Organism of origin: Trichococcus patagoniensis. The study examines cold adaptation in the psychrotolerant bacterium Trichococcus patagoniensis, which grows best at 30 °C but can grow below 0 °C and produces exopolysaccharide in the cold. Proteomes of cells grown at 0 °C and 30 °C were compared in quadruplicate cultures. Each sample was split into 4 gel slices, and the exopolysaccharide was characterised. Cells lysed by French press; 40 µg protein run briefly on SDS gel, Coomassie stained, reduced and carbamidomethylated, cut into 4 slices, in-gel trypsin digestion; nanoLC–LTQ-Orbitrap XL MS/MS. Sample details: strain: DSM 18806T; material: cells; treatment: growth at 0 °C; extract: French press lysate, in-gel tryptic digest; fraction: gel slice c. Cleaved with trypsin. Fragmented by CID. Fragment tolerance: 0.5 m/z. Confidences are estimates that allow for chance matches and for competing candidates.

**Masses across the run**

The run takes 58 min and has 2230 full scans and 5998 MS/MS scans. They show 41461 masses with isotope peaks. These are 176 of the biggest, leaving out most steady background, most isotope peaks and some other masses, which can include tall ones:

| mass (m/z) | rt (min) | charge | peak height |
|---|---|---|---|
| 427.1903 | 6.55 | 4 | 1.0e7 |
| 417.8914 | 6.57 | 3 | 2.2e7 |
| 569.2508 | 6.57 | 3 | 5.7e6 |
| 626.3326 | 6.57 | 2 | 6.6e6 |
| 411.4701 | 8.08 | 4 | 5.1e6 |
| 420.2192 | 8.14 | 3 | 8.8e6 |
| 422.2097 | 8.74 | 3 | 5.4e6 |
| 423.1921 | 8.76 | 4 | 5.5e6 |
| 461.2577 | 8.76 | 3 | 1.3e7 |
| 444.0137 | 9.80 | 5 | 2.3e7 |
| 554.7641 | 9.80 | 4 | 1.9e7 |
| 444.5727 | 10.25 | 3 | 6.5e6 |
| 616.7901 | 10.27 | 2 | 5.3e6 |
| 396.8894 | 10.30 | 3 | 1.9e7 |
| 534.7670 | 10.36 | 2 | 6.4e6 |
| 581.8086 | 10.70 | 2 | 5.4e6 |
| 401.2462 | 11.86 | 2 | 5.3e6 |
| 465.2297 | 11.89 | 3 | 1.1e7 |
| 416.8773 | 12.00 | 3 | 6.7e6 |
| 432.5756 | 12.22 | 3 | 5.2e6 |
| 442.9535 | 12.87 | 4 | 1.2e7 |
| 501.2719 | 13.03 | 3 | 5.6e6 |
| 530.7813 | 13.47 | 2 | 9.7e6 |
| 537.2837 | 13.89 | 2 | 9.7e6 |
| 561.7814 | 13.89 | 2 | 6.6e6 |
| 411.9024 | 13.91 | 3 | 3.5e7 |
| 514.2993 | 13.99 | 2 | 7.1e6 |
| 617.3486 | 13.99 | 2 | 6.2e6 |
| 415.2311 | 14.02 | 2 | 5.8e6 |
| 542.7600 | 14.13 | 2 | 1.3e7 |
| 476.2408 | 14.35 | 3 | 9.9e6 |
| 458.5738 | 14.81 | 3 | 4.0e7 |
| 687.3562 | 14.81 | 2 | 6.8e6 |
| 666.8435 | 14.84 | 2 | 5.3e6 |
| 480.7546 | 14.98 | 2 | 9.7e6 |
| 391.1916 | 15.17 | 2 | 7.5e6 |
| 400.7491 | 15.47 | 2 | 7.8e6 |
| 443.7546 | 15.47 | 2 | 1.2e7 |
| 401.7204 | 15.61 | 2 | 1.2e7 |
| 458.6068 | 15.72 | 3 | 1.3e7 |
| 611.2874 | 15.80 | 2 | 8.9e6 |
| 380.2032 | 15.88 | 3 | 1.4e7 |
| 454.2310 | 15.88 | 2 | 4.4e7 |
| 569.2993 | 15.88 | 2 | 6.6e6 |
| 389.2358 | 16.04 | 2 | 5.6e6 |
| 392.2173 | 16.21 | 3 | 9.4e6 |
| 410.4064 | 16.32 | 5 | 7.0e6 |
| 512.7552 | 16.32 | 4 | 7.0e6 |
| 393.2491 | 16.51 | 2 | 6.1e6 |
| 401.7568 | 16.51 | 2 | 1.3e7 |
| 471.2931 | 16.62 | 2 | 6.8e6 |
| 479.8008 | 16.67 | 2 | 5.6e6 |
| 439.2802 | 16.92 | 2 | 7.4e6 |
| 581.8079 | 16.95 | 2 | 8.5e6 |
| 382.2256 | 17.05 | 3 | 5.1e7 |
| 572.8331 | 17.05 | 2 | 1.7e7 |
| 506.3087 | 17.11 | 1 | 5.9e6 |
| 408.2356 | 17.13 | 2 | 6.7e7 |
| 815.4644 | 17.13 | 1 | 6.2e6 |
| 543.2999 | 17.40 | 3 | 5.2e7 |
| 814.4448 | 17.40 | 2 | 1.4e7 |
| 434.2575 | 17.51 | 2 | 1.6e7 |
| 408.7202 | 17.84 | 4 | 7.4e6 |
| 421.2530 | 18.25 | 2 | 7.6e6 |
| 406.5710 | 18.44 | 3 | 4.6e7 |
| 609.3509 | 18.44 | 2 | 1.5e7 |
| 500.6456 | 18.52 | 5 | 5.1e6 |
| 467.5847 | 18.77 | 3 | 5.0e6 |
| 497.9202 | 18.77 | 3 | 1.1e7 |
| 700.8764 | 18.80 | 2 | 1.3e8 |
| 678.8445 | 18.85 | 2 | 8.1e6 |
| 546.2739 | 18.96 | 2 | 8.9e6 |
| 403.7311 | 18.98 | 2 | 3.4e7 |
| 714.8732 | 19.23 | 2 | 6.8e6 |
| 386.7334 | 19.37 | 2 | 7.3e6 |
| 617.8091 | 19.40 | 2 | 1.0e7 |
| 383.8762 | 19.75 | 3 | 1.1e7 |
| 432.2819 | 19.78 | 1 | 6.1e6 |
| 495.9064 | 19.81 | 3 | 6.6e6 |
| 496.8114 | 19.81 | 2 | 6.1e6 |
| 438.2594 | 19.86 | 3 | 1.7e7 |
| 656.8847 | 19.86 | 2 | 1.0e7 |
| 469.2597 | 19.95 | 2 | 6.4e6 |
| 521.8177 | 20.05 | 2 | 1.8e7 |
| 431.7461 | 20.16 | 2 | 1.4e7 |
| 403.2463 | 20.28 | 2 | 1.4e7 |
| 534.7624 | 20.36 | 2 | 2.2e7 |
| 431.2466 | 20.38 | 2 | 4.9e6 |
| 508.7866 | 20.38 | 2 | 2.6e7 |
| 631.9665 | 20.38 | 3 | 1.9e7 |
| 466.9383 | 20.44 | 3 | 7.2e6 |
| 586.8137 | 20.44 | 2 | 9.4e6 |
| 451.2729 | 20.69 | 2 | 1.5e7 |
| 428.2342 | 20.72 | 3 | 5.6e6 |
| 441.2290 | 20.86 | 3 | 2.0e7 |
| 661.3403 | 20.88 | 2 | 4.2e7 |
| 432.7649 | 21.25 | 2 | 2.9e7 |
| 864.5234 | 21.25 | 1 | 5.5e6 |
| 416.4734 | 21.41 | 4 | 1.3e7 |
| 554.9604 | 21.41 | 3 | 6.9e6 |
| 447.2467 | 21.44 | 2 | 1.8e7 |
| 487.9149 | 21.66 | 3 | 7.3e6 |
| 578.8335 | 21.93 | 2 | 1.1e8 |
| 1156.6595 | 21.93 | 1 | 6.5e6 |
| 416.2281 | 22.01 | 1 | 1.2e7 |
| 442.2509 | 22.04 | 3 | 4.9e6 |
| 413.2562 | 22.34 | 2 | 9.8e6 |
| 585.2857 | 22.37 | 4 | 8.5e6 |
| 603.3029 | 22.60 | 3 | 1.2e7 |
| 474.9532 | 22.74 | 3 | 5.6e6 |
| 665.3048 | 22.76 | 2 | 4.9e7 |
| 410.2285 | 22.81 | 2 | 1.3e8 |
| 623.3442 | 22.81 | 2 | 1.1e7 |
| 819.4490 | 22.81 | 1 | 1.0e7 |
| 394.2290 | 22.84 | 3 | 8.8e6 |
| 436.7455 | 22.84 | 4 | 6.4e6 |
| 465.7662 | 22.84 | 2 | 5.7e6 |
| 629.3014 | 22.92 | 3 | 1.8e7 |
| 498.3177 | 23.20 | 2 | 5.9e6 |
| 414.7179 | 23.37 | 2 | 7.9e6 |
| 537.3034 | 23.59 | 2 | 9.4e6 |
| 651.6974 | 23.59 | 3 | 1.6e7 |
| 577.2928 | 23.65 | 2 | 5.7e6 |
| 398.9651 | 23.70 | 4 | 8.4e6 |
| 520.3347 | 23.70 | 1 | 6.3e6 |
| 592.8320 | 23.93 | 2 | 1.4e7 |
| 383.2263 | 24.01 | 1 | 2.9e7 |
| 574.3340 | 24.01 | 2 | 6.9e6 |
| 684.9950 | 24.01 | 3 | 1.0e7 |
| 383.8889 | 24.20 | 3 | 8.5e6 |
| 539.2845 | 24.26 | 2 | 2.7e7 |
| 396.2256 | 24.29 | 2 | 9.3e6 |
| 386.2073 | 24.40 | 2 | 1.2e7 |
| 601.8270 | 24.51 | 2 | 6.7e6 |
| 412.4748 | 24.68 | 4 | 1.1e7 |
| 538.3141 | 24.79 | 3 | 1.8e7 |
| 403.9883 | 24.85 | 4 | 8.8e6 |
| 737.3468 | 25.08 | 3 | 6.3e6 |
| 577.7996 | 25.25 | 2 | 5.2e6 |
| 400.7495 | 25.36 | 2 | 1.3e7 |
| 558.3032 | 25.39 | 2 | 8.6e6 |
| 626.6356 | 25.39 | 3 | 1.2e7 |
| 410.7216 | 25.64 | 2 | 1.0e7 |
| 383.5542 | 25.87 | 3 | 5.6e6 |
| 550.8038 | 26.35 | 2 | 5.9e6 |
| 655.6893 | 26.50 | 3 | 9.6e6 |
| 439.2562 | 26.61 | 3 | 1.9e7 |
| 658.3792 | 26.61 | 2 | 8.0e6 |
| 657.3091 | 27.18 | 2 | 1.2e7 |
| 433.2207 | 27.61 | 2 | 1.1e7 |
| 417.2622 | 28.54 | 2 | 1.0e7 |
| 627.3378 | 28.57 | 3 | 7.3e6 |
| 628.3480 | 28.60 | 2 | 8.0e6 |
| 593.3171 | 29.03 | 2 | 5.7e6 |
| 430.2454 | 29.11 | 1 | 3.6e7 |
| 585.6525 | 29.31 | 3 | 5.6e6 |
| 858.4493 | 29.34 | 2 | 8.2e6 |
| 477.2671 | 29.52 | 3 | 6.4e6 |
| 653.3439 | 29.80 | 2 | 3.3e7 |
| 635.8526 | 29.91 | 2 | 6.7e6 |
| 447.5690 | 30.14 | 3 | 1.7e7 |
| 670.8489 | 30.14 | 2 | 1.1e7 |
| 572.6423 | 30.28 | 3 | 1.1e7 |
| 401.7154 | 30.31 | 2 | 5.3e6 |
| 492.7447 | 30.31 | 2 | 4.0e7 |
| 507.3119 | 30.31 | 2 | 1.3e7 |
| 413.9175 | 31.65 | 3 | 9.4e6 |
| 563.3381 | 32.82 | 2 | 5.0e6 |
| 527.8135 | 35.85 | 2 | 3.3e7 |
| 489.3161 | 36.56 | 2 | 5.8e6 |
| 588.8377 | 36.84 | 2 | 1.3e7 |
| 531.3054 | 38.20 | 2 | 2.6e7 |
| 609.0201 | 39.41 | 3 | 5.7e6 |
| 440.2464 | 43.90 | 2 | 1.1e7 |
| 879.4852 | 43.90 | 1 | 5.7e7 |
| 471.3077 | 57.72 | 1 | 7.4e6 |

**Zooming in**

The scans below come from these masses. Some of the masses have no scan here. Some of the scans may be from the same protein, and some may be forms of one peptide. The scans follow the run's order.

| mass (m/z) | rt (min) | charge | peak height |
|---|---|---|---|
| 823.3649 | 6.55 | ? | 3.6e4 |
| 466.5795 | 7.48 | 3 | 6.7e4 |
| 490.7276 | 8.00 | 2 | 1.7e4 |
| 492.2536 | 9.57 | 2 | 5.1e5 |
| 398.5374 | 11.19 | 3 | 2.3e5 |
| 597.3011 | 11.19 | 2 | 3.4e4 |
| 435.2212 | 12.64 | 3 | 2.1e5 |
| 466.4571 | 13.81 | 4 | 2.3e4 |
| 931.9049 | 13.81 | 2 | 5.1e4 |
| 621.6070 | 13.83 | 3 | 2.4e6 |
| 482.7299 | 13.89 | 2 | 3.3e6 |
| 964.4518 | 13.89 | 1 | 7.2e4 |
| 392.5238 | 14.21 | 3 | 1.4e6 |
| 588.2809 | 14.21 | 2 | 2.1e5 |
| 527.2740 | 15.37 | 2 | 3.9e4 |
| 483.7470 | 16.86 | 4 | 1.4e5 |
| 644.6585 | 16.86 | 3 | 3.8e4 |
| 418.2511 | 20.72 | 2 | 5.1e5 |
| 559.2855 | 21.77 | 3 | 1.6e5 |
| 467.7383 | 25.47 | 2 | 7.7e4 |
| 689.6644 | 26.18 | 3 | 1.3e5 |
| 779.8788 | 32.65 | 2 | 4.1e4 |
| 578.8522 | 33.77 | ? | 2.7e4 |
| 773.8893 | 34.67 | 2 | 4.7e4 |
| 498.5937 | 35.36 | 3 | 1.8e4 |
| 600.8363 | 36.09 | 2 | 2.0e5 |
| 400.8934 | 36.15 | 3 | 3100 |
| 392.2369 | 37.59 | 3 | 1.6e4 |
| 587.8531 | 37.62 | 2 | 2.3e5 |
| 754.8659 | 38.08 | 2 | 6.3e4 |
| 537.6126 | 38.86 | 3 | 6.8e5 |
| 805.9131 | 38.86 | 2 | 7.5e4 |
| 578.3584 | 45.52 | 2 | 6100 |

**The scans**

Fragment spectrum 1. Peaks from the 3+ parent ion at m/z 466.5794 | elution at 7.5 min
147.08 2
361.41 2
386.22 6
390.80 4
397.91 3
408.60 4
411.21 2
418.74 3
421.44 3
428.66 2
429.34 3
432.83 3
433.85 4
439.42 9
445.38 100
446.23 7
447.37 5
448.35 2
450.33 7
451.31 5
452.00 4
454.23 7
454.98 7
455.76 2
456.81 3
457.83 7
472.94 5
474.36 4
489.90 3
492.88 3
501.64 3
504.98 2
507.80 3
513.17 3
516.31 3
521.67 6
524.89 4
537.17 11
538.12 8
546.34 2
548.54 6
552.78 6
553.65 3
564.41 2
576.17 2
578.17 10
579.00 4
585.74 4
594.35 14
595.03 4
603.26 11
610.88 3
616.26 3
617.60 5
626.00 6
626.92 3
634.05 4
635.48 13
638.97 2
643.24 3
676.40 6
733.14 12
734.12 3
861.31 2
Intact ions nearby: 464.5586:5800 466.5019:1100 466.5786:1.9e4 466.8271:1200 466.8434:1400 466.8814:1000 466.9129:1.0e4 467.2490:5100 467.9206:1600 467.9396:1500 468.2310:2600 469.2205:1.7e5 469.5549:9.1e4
Ion assignments: 147.08 (y1), 537.17 (y5), 578.17 (y10²⁺), 513.17 (b4), 676.40 (b5), 733.14 (b6), 861.31 (b7), 734.12 (b6+i)
Best hit: IERNYGKGSVM(+15.99)K
Reliability: 0.99

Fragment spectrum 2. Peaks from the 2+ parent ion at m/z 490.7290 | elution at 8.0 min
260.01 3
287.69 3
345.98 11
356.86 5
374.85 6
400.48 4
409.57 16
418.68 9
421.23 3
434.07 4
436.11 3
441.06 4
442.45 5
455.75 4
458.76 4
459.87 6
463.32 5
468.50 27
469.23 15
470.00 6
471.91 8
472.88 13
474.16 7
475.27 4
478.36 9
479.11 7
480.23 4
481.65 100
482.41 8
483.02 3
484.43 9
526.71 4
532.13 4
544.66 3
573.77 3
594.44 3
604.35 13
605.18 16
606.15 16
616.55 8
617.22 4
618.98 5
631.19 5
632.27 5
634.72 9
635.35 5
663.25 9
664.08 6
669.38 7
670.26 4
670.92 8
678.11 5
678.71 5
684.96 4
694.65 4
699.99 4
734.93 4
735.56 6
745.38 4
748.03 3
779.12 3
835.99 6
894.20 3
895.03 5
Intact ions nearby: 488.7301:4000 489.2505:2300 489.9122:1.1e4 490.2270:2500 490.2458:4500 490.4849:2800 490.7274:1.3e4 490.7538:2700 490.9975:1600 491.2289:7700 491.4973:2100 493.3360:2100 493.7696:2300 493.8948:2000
Ion assignments: 345.98 (y3), 606.15 (y5), 418.68 (y7²⁺), 374.85 (b4), 409.57 (y7-H2O²⁺), 481.65 (precursor-H2O²⁺)
Best hit: SGTEIM(+15.99)GNR
Reliability: 0.90

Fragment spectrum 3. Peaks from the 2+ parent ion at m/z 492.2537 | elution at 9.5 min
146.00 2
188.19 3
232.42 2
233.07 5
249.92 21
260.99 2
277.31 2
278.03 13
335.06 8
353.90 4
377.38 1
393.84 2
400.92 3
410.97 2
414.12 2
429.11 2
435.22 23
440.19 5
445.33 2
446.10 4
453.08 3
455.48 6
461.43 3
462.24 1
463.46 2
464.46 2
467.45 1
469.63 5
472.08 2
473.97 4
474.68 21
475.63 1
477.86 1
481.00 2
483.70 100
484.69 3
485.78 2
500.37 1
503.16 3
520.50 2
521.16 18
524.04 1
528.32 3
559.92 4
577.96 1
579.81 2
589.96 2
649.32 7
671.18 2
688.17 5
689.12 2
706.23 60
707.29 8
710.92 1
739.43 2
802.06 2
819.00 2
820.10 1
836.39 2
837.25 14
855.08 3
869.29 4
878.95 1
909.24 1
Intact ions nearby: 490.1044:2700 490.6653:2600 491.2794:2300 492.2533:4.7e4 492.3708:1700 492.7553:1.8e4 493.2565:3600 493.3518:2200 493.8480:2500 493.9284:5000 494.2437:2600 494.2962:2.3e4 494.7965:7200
Ion assignments: 521.16 (y5), 649.32 (y6), 869.29 (y8), 435.22 (y8²⁺), 335.06 (b3), 837.25 (b8), 249.92 (a2), 278.03 (b2 or y2), 706.23 (y7 or b7)
Best hit: NYGKGSVMK
Reliability: 0.99

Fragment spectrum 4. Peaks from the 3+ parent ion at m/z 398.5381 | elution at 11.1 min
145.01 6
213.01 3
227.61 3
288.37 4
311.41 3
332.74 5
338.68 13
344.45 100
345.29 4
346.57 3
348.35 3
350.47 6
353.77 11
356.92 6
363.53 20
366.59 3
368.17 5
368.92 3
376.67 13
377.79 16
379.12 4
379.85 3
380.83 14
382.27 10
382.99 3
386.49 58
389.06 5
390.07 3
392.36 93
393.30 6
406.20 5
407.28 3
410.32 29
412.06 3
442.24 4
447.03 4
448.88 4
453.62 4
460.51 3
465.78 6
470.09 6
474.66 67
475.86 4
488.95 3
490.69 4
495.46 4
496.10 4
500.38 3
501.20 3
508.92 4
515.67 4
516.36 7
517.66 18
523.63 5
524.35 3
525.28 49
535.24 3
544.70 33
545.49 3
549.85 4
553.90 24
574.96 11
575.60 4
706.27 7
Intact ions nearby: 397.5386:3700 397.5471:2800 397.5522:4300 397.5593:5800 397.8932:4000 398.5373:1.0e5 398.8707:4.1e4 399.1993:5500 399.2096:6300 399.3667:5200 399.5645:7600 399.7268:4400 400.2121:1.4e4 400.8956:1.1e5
Ion assignments: 706.27 (y6), 353.77 (y6²⁺), 410.32 (y7²⁺), 474.66 (y8²⁺), 525.28 (y9²⁺), 553.90 (y10²⁺), 145.01 (b2), 338.68 (b7²⁺), 386.49 (b8-H2O²⁺), 392.36 (precursor-H2O³⁺)
Best hit: SGTEIMGNRTK
Reliability: 0.99

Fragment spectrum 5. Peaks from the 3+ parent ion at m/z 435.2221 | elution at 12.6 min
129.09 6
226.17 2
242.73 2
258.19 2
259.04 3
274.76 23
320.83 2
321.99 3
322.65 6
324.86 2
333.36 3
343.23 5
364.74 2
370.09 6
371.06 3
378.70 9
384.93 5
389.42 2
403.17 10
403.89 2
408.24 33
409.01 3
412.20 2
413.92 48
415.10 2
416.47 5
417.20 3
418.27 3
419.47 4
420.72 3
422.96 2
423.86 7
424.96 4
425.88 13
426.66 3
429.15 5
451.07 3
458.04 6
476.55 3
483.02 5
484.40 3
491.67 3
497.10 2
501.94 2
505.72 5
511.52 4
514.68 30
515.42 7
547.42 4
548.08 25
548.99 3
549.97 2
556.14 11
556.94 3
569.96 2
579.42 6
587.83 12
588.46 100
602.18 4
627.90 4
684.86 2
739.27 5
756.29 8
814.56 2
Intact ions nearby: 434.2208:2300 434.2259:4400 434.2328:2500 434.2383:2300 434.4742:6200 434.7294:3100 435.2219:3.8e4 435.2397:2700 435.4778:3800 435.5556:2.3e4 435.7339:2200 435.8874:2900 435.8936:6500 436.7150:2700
Ion assignments: 321.99 (y2), 451.07 (y3), 548.08 (y4), 274.76 (y4²⁺), 514.68 (y8²⁺), 588.46 (y9²⁺), 756.29 (b6), 378.70 (b6²⁺), 491.67 (b8²⁺), 556.14 (b9-H2O²⁺), 548.99 (y4+i)
Best hit: KFLTEHPEM(+15.99)R
Reliability: 0.99

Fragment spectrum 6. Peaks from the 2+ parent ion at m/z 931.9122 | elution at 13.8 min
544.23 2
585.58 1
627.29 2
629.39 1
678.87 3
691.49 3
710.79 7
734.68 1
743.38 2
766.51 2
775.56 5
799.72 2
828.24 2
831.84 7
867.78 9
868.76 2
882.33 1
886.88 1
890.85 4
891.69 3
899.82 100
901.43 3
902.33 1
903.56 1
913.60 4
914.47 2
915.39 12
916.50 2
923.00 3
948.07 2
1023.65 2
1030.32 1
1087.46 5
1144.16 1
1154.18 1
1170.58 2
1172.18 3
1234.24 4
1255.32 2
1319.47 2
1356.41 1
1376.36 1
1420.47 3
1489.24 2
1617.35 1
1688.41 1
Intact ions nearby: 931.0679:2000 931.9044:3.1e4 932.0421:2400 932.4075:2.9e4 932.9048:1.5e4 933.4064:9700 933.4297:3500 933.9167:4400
Ion assignments: 544.23 (y5), 691.49 (y6), 828.24 (y7), 915.39 (y8), 1087.46 (y10), 1234.24 (y11), 1420.47 (y13), 710.79 (y13²⁺), 775.56 (y14²⁺), 831.84 (y15²⁺), 1172.18 (b11), 1376.36 (b13), 1489.24 (b14), 923.00 (precursor-H2O²⁺), 916.50 (y8+i)
Best hit: AEIEGEM(+15.99)GDSHM(+15.99)GLQAR
Reliability: 0.99

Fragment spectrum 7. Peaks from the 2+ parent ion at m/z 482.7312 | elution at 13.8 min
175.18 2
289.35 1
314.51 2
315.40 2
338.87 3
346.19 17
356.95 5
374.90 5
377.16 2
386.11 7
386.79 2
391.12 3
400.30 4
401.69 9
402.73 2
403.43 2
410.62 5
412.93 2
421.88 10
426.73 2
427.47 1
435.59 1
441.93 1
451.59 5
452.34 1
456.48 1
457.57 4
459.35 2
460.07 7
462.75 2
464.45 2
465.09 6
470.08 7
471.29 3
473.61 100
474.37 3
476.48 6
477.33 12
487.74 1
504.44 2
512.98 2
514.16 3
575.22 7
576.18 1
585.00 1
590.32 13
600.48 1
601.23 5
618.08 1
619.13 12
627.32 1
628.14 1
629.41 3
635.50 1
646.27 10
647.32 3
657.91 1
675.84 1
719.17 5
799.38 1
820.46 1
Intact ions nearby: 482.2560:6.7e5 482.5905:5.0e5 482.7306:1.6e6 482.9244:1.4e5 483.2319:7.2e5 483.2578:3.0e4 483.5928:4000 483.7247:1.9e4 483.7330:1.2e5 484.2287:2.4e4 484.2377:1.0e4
Against scan 2, this peptide measures about 16.00 Da lighter. Recurring here: that scan's b4 and y3. Shifted by that mass, divided by the ion's charge: scan 2's y5 to 590.32, y7²⁺ to 410.62.
Ion assignments: 346.19 (y3), 477.33 (y4), 590.32 (y5), 719.17 (y6), 410.62 (y7²⁺), 374.90 (b4), 619.13 (b6), 401.69 (y7-H2O²⁺), 356.95 (b4-H2O), 470.08 (b5-H2O), 601.23 (b6-H2O), 473.61 (precursor-H2O²⁺)
Best hit: SGTEIMGNR
Reliability: 0.99

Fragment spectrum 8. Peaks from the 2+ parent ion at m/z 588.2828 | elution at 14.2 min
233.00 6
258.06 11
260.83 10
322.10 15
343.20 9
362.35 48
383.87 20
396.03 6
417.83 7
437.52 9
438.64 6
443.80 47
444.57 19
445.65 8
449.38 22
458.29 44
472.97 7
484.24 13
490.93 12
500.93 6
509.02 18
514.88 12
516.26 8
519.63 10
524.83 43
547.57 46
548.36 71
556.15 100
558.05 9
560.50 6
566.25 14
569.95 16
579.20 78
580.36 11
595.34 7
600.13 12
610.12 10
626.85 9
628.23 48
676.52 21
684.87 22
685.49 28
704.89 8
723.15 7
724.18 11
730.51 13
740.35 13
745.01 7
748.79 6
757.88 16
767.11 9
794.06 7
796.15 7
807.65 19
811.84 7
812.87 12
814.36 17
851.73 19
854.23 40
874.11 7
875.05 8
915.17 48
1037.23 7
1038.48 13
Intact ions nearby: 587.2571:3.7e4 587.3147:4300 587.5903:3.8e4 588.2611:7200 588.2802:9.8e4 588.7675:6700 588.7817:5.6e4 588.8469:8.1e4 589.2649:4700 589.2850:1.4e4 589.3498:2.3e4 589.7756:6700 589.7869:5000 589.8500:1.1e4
Compared with scan 5, the neutral mass is about 128.09 Da lighter. Shared peaks include scan 5's y2, y4 and y8²⁺. Moved by the same mass: scan 5's b6 to 628.23 (b5 here).
Ion assignments: 322.10 (y2), 548.36 (y4), 685.49 (y5), 343.20 (y5²⁺), 814.36 (y6), 915.17 (y7), 458.29 (y7²⁺), 514.88 (y8²⁺), 362.35 (b3), 628.23 (b5), 854.23 (b7), 796.15 (y6-H2O), 610.12 (b5-H2O), 233.00 (a2), 579.20 (precursor-H2O²⁺)
Best hit: FLTEHPEM(+15.99)R
Reliability: 0.99

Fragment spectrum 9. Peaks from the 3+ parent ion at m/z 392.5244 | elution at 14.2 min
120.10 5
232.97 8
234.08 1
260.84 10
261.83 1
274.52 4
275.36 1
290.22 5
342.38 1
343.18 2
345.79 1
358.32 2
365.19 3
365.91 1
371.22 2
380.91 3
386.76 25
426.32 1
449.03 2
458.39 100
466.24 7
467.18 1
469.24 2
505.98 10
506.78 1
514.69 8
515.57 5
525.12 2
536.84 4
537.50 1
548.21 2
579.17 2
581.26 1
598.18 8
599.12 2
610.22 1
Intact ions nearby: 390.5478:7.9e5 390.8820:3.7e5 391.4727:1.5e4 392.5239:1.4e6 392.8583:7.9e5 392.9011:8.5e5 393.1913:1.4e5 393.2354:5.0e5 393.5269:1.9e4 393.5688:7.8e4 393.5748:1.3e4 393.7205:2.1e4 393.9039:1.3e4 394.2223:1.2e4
The same neutral mass as scan 8, in a different charge state and at about the same time. Recurring here: that scan's y4, y5²⁺, y7²⁺ and y8²⁺.
Ion assignments: 548.21 (y4), 343.18 (y5²⁺), 458.39 (y7²⁺), 514.69 (y8²⁺), 505.98 (y8-H2O²⁺), 232.97 (a2), 386.76 (precursor-H2O³⁺)
Best hit: FLTEHPEM(+15.99)R
Reliability: 0.95

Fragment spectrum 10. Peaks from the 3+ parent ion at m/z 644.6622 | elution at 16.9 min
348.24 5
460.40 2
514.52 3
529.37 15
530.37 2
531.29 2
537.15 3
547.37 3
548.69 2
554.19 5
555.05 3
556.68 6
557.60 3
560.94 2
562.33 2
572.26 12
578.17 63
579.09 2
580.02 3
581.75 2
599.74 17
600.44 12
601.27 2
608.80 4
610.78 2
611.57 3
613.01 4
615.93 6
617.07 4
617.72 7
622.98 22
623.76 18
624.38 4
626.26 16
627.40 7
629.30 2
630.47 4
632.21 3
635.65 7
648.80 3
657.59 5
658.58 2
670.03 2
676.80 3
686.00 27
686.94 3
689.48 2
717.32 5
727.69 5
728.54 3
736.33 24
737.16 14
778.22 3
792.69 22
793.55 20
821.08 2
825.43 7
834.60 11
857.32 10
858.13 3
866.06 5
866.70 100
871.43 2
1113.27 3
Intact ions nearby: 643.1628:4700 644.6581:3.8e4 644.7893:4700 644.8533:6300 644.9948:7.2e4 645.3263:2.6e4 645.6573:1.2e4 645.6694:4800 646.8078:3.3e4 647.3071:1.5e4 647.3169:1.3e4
Ion assignments: 460.40 (y4), 689.48 (y7), 599.74 (y11²⁺), 686.00 (y13²⁺), 736.33 (y14²⁺), 866.70 (y16²⁺), 578.17 (y16³⁺), 348.24 (b3), 562.33 (b5), 871.43 (b8), 857.32 (y16-H2O²⁺), 529.37 (b15³⁺ or y15³⁺), 572.26 (b10²⁺ or y16-H2O³⁺)
Best hit: TVM(+15.99)ITGDHRDTASAIATR
Reliability: 0.99

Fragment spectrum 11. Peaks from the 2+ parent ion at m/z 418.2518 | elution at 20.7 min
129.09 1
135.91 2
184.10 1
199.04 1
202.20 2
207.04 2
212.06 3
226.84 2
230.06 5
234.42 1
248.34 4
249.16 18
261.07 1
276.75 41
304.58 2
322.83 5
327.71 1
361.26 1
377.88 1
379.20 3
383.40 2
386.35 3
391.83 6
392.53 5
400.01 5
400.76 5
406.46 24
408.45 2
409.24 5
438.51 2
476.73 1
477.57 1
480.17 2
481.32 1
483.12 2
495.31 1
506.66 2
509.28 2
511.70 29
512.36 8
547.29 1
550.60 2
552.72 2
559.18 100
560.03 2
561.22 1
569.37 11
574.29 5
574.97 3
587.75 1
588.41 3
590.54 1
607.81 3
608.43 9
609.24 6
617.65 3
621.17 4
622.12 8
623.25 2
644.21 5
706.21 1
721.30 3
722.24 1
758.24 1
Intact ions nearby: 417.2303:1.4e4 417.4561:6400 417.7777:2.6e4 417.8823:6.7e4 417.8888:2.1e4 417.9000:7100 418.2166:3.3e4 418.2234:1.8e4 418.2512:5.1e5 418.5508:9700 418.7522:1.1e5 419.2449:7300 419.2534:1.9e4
Ion assignments: 559.18 (y5), 276.75 (b2), 588.41 (b5), 230.06 (y2-H2O), 249.16 (a2), 409.24 (precursor-H2O²⁺), 560.03 (y5+i)
Best hit: YIPTITK
Reliability: 0.60

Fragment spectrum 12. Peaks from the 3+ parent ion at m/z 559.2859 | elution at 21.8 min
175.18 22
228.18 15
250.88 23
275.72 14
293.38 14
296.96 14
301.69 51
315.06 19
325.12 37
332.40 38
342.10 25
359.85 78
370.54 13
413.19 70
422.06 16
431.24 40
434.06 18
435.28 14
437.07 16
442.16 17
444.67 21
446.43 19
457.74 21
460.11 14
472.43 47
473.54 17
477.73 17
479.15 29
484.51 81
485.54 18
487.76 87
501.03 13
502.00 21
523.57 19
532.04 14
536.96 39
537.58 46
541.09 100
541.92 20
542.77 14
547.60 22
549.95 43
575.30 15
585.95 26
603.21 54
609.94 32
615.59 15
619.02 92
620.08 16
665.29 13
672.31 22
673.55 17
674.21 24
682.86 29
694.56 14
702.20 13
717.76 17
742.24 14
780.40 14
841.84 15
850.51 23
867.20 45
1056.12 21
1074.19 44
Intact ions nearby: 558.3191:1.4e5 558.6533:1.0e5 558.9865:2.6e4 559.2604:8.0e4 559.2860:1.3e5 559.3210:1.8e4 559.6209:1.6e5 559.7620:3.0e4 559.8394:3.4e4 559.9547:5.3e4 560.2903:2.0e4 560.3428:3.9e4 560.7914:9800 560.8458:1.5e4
Ion assignments: 359.85 (y3), 301.69 (y5²⁺), 487.76 (y8²⁺), 536.96 (y9²⁺), 619.02 (y10²⁺), 682.86 (y11²⁺), 484.51 (y12³⁺), 603.21 (b5), 702.20 (b6), 1074.19 (b9), 694.56 (b12²⁺), 742.24 (b13-H2O²⁺)
Best hit: (-17.03)-QLSQYVKEDNKANR
Reliability: 0.99

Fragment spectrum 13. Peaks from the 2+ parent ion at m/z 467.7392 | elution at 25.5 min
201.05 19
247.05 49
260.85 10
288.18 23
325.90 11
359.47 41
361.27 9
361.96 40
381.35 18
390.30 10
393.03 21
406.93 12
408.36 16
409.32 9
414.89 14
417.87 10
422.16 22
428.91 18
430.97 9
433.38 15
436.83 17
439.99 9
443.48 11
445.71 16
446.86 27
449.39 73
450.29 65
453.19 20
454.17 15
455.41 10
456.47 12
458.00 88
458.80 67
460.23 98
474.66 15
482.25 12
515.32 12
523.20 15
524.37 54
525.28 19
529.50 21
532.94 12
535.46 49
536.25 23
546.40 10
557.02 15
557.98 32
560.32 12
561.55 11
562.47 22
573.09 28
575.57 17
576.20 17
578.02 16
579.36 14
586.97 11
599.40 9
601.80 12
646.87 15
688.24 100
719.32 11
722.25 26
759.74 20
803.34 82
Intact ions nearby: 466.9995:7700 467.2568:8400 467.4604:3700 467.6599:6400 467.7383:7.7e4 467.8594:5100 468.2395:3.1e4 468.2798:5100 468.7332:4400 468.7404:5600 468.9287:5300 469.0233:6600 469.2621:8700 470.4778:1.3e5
Ion assignments: 288.18 (y2), 359.47 (y3), 460.23 (y4), 688.24 (y6), 803.34 (y7), 247.05 (b2), 361.96 (b3), 576.20 (b5)
Best hit: MDDLTALR
Reliability: 0.99

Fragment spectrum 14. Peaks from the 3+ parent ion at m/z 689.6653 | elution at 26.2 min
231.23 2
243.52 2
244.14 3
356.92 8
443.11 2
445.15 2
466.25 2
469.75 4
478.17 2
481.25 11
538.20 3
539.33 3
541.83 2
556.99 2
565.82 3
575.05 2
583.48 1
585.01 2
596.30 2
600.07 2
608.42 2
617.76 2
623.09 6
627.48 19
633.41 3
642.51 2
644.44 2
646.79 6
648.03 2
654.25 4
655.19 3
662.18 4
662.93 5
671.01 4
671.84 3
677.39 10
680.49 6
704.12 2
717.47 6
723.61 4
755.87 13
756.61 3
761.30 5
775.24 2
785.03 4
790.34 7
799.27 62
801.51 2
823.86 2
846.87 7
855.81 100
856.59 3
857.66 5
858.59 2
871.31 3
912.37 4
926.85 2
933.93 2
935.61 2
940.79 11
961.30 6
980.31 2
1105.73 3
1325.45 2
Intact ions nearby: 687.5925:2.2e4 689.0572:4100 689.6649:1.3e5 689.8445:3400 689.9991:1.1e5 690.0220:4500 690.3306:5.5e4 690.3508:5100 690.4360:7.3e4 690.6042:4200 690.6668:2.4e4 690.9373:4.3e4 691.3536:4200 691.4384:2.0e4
Ion assignments: 481.25 (y8²⁺), 596.30 (y10²⁺), 646.79 (y11²⁺), 755.87 (y13²⁺), 799.27 (y14²⁺), 855.81 (y15²⁺), 912.37 (y16²⁺), 940.79 (y17²⁺), 244.14 (b3)
Best hit: DAGLLSM(+15.99)ATDDPKEPTAYR
Reliability: 0.99

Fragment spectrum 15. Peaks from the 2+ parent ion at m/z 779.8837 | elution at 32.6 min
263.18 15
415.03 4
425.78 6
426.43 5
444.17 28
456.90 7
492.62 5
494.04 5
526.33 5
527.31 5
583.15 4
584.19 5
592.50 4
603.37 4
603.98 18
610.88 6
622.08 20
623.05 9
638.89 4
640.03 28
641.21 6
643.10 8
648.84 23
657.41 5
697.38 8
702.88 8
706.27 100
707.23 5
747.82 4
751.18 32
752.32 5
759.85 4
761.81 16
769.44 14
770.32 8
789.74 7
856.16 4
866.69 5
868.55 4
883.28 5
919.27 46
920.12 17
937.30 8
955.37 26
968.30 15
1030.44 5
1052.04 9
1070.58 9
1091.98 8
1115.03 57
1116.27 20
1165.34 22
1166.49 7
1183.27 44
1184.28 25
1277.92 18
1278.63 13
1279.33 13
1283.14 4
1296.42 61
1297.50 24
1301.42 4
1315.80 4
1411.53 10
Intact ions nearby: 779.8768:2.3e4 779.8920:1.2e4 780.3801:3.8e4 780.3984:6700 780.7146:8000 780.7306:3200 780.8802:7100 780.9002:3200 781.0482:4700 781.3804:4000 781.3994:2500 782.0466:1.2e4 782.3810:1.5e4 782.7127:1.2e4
Ion assignments: 263.18 (y2), 603.98 (y5), 919.27 (y8), 1301.42 (y12), 444.17 (b4), 640.03 (b6), 769.44 (b7), 856.16 (b8), 955.37 (b9), 1070.58 (b10), 1183.27 (b11), 1296.42 (b12), 648.84 (b12²⁺), 1411.53 (b13), 622.08 (b6-H2O), 751.18 (b7-H2O), 937.30 (b9-H2O), 1165.34 (b11-H2O), 1278.63 (b12-H2O), 706.27 (b13²⁺ or y13-H2O²⁺), 641.21 (b6+i), 770.32 (b7+i), 920.12 (y8+i), 1184.28 (b11+i), 1297.50 (b12+i)
Best hit: EKGEPVESVDLLDE
Reliability: 0.99

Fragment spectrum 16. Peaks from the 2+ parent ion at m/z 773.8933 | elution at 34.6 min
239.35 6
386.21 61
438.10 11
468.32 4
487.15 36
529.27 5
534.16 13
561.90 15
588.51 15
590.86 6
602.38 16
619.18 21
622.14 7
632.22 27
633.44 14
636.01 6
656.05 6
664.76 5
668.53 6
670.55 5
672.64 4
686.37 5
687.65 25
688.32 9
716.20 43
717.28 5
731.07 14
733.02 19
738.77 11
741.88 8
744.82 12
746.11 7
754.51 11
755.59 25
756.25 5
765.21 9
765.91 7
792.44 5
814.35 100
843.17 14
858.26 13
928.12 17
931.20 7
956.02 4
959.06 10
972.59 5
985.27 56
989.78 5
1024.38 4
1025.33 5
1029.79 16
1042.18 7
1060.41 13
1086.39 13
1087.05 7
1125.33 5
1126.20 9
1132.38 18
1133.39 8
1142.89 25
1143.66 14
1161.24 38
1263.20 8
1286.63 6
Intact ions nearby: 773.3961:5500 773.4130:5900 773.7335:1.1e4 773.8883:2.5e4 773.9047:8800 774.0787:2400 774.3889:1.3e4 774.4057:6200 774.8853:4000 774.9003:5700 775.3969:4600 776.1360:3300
Ion assignments: 386.21 (y4), 487.15 (y5), 814.35 (y8), 928.12 (y9), 985.27 (y10), 1132.38 (y11), 1263.20 (y12), 632.22 (y12²⁺), 619.18 (b6), 733.02 (b7), 1060.41 (b10), 1161.24 (b11), 716.20 (b7-NH3), 534.16 (a5), 1133.39 (y11+i)
Best hit: IGIMFGNPETTPGGR
Reliability: 0.99

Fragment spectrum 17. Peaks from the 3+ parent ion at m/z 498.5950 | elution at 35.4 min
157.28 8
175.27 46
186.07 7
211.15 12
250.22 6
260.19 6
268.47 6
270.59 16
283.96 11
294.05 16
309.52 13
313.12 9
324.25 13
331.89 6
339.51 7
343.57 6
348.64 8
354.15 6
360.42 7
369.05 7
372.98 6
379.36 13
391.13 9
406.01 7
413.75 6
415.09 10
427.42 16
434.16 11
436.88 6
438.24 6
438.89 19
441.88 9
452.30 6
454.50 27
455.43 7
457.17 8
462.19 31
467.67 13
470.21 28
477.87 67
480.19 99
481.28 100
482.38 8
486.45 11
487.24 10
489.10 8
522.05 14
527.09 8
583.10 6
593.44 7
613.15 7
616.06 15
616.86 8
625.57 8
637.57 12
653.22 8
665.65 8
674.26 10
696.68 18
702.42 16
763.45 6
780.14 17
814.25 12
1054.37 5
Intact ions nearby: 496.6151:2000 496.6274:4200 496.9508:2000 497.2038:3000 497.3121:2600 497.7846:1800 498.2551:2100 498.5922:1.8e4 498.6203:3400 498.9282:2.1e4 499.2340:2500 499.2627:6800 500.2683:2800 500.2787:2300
Ion assignments: 260.19 (y2), 391.13 (y6²⁺), 696.68 (y11²⁺), 415.09 (b7²⁺), 480.19 (b8²⁺), 674.26 (b11²⁺), 637.57 (y10-H2O²⁺), 348.64 (b6-H2O²⁺), 175.27 (a2)
Best hit: TTNHFIDELYIK
Reliability: 0.65

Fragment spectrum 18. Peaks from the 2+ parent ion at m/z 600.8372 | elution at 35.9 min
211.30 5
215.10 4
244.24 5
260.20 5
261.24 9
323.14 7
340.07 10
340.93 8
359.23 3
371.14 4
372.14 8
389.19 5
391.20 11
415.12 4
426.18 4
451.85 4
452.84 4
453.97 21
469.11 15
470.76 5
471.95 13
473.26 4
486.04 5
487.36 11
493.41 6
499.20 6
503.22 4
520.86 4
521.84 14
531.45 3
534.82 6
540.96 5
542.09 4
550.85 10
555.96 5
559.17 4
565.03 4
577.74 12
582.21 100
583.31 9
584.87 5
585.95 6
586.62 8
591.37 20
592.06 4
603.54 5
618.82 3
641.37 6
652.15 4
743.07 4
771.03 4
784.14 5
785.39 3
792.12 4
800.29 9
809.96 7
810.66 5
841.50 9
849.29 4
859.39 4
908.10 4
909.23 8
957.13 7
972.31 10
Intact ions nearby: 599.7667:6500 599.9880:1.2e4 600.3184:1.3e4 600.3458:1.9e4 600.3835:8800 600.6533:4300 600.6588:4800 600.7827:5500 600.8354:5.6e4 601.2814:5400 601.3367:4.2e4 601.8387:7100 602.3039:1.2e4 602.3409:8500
Ion assignments: 391.20 (y3), 521.84 (y10²⁺), 957.13 (b10), 471.95 (y4-H2O), 800.29 (y7-NH3), 792.12 (b9-H2O), 591.37 (precursor-H2O²⁺)
Best hit: TGGPADVLVFPK
Reliability: 0.90

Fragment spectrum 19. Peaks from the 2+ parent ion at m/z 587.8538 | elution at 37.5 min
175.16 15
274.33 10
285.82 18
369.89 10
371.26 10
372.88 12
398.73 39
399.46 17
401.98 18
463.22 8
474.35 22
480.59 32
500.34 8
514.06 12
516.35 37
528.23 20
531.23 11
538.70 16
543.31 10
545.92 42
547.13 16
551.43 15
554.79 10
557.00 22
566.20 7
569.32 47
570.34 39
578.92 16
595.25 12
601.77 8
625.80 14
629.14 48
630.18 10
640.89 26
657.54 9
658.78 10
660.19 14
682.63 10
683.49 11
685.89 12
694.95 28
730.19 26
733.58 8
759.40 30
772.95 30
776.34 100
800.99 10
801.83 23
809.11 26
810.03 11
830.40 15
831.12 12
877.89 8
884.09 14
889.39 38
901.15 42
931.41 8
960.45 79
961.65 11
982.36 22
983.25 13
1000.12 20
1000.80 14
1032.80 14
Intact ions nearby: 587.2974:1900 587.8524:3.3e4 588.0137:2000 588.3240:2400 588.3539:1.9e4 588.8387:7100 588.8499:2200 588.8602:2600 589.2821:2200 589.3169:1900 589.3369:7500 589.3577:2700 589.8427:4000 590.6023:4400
Ion assignments: 401.98 (y3), 516.35 (y4), 629.14 (y5), 776.34 (y6), 889.39 (y7), 960.45 (y8), 480.59 (y8²⁺), 285.82 (b3), 545.92 (b5), 901.15 (b8), 982.36 (b9-H2O), 578.92 (precursor-H2O²⁺), 630.18 (y5+i), 983.25 (b9-H2O+i)
Best hit: TIAIFINQVR
Reliability: 0.99

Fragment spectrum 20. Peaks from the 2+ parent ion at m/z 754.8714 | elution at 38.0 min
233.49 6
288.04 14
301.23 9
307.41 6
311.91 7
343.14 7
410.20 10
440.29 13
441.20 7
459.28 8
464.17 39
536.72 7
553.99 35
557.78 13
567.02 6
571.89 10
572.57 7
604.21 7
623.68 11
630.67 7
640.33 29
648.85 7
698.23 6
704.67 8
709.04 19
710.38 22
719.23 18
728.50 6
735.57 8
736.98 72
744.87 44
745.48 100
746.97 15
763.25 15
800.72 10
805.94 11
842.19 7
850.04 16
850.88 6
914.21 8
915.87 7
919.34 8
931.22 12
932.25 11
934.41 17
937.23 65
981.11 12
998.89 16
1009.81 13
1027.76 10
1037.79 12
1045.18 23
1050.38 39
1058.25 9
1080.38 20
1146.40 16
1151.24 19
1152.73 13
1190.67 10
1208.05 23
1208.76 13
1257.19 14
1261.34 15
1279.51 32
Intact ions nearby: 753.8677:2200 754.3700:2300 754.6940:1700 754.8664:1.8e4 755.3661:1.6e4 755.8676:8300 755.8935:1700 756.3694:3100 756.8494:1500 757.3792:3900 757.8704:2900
Ion assignments: 464.17 (y4), 763.25 (y6), 850.04 (y7), 937.23 (y8), 1050.38 (y9), 1151.24 (y10), 1279.51 (y12), 640.33 (y12²⁺), 459.28 (b5), 571.89 (b6), 1045.18 (b10), 1146.40 (b11), 919.34 (y8-H2O), 553.99 (b6-H2O), 914.21 (b9-H2O), 745.48 (precursor-H2O²⁺), 850.88 (y7+i)
Best hit: NDAGTISSWLTESK
Reliability: 0.99

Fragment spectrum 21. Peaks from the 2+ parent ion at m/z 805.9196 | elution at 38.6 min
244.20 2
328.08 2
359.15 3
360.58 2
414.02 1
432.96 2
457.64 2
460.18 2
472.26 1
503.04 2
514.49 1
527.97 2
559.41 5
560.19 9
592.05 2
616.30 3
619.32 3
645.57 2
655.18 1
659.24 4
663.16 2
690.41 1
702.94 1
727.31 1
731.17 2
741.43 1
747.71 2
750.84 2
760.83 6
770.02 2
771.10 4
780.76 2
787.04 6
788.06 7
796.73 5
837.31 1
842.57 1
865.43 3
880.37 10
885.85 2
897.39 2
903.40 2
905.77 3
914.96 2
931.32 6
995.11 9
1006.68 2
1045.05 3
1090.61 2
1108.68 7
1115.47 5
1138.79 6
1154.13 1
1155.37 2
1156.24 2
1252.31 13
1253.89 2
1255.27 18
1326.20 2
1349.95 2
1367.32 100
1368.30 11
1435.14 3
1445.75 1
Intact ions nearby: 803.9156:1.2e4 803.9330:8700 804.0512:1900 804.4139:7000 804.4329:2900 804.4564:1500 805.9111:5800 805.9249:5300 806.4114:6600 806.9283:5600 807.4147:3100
Ion assignments: 359.15 (y3), 880.37 (y8), 995.11 (y9), 1255.27 (y11), 616.30 (b7), 731.17 (b8), 931.32 (b10), 1252.31 (b13), 1367.32 (b14), 663.16 (y6-NH3), 619.32 (y11-H2O²⁺), 796.73 (precursor-H2O²⁺), 1368.30 (b14+i)
Best hit: GGVAAFIDAEHALDPK
Reliability: 0.99

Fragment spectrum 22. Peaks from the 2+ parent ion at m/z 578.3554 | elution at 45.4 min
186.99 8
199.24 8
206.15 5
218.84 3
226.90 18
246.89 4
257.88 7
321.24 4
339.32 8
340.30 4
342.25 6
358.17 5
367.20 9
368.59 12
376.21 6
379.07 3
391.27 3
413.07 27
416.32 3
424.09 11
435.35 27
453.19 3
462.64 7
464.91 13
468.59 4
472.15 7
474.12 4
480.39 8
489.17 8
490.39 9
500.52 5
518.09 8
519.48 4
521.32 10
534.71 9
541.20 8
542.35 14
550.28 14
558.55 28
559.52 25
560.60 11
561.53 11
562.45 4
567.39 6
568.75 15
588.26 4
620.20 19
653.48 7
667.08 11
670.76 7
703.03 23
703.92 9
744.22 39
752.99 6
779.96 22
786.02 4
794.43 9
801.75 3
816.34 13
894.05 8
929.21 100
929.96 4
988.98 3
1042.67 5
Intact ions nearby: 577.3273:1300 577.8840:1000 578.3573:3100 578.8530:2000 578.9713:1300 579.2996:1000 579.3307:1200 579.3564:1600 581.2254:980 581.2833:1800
Ion assignments: 489.17 (y4), 588.26 (y5), 703.03 (y6), 816.34 (y7), 929.21 (y8), 226.90 (b2), 453.19 (b4), 667.08 (b6), 703.92 (y6+i)
Best hit: LILIDVLNDK
Reliability: 0.99

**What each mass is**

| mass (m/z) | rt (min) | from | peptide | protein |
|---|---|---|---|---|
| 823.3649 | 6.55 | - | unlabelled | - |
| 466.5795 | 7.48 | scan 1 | IERNYGKGSVM(+15.99)K | recA |
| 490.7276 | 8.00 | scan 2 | SGTEIM(+15.99)GNR | recA |
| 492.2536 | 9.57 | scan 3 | NYGKGSVMK | recA |
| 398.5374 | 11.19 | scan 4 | SGTEIMGNRTK | recA |
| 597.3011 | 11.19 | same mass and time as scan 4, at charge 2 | SGTEIMGNRTK | recA |
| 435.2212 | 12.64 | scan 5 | KFLTEHPEM(+15.99)R | recA |
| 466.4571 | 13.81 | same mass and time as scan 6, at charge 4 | AEIEGEM(+15.99)GDSHM(+15.99)GLQAR | recA |
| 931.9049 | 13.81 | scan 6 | AEIEGEM(+15.99)GDSHM(+15.99)GLQAR | recA |
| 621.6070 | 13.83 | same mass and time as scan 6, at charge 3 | AEIEGEM(+15.99)GDSHM(+15.99)GLQAR | recA |
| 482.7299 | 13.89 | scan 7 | SGTEIMGNR | recA |
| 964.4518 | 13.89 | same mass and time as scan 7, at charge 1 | SGTEIMGNR | recA |
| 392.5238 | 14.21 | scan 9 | FLTEHPEM(+15.99)R | recA |
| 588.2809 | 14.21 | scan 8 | FLTEHPEM(+15.99)R | recA |
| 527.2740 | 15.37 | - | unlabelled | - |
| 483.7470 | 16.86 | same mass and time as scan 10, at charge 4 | TVM(+15.99)ITGDHRDTASAIATR | P-type Ca(2+) transporter (A0A2T5IMW7) |
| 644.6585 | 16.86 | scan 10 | TVM(+15.99)ITGDHRDTASAIATR | P-type Ca(2+) transporter (A0A2T5IMW7) |
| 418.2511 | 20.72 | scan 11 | YIPTITK (uncertain) | Purine operon repressor PurR (A0A2T5IPD0), if the peptide is right |
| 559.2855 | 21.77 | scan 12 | (-17.03)-QLSQYVKEDNKANR | Pseudouridine synthase (A0A2T5I9Y5) |
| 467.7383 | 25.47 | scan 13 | MDDLTALR | murB |
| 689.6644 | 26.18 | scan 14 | DAGLLSM(+15.99)ATDDPKEPTAYR | Pseudouridine synthase (A0A2T5I9Y5) |
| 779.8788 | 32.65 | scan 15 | EKGEPVESVDLLDE | recA |
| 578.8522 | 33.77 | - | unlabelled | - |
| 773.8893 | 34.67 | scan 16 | IGIMFGNPETTPGGR | recA |
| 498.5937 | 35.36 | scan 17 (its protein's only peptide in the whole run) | TTNHFIDELYIK (uncertain) | coaA, if the peptide is right (rests on one peptide) |
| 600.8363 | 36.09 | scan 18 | TGGPADVLVFPK | murB |
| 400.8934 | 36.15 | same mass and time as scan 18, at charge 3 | TGGPADVLVFPK | murB |
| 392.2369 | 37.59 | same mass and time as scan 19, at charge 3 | TIAIFINQVR | recA |
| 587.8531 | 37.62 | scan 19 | TIAIFINQVR | recA |
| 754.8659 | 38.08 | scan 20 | NDAGTISSWLTESK | Pseudouridine synthase (A0A2T5I9Y5) |
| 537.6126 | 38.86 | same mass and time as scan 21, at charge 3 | GGVAAFIDAEHALDPK | recA |
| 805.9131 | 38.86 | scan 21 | GGVAAFIDAEHALDPK | recA |
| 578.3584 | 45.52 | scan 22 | LILIDVLNDK | prsA |

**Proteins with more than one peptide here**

- Scans 1, 2, 3, 4, 5, 6, 7, 8, 9, 15, 16, 19 and 21: 11 peptides of Protein RecA (recA, A0A2T5ILH1). These scans cover residues 19-30, 89-104, 155-171, 189-198, 201-215, 235-245, 309-318 and 343-356 of its 356 residues.
- Scans 12, 14 and 20: 3 peptides of Pseudouridine synthase (C8U37_12715, A0A2T5I9Y5). These scans cover residues 120-152 and 202-215 of its 319 residues.
- Scans 13 and 18: 2 peptides of UDP-N-acetylenolpyruvoylglucosamine reductase (murB, A0A2T5IMT9). These scans cover residues 29-40 and 202-209 of its 304 residues.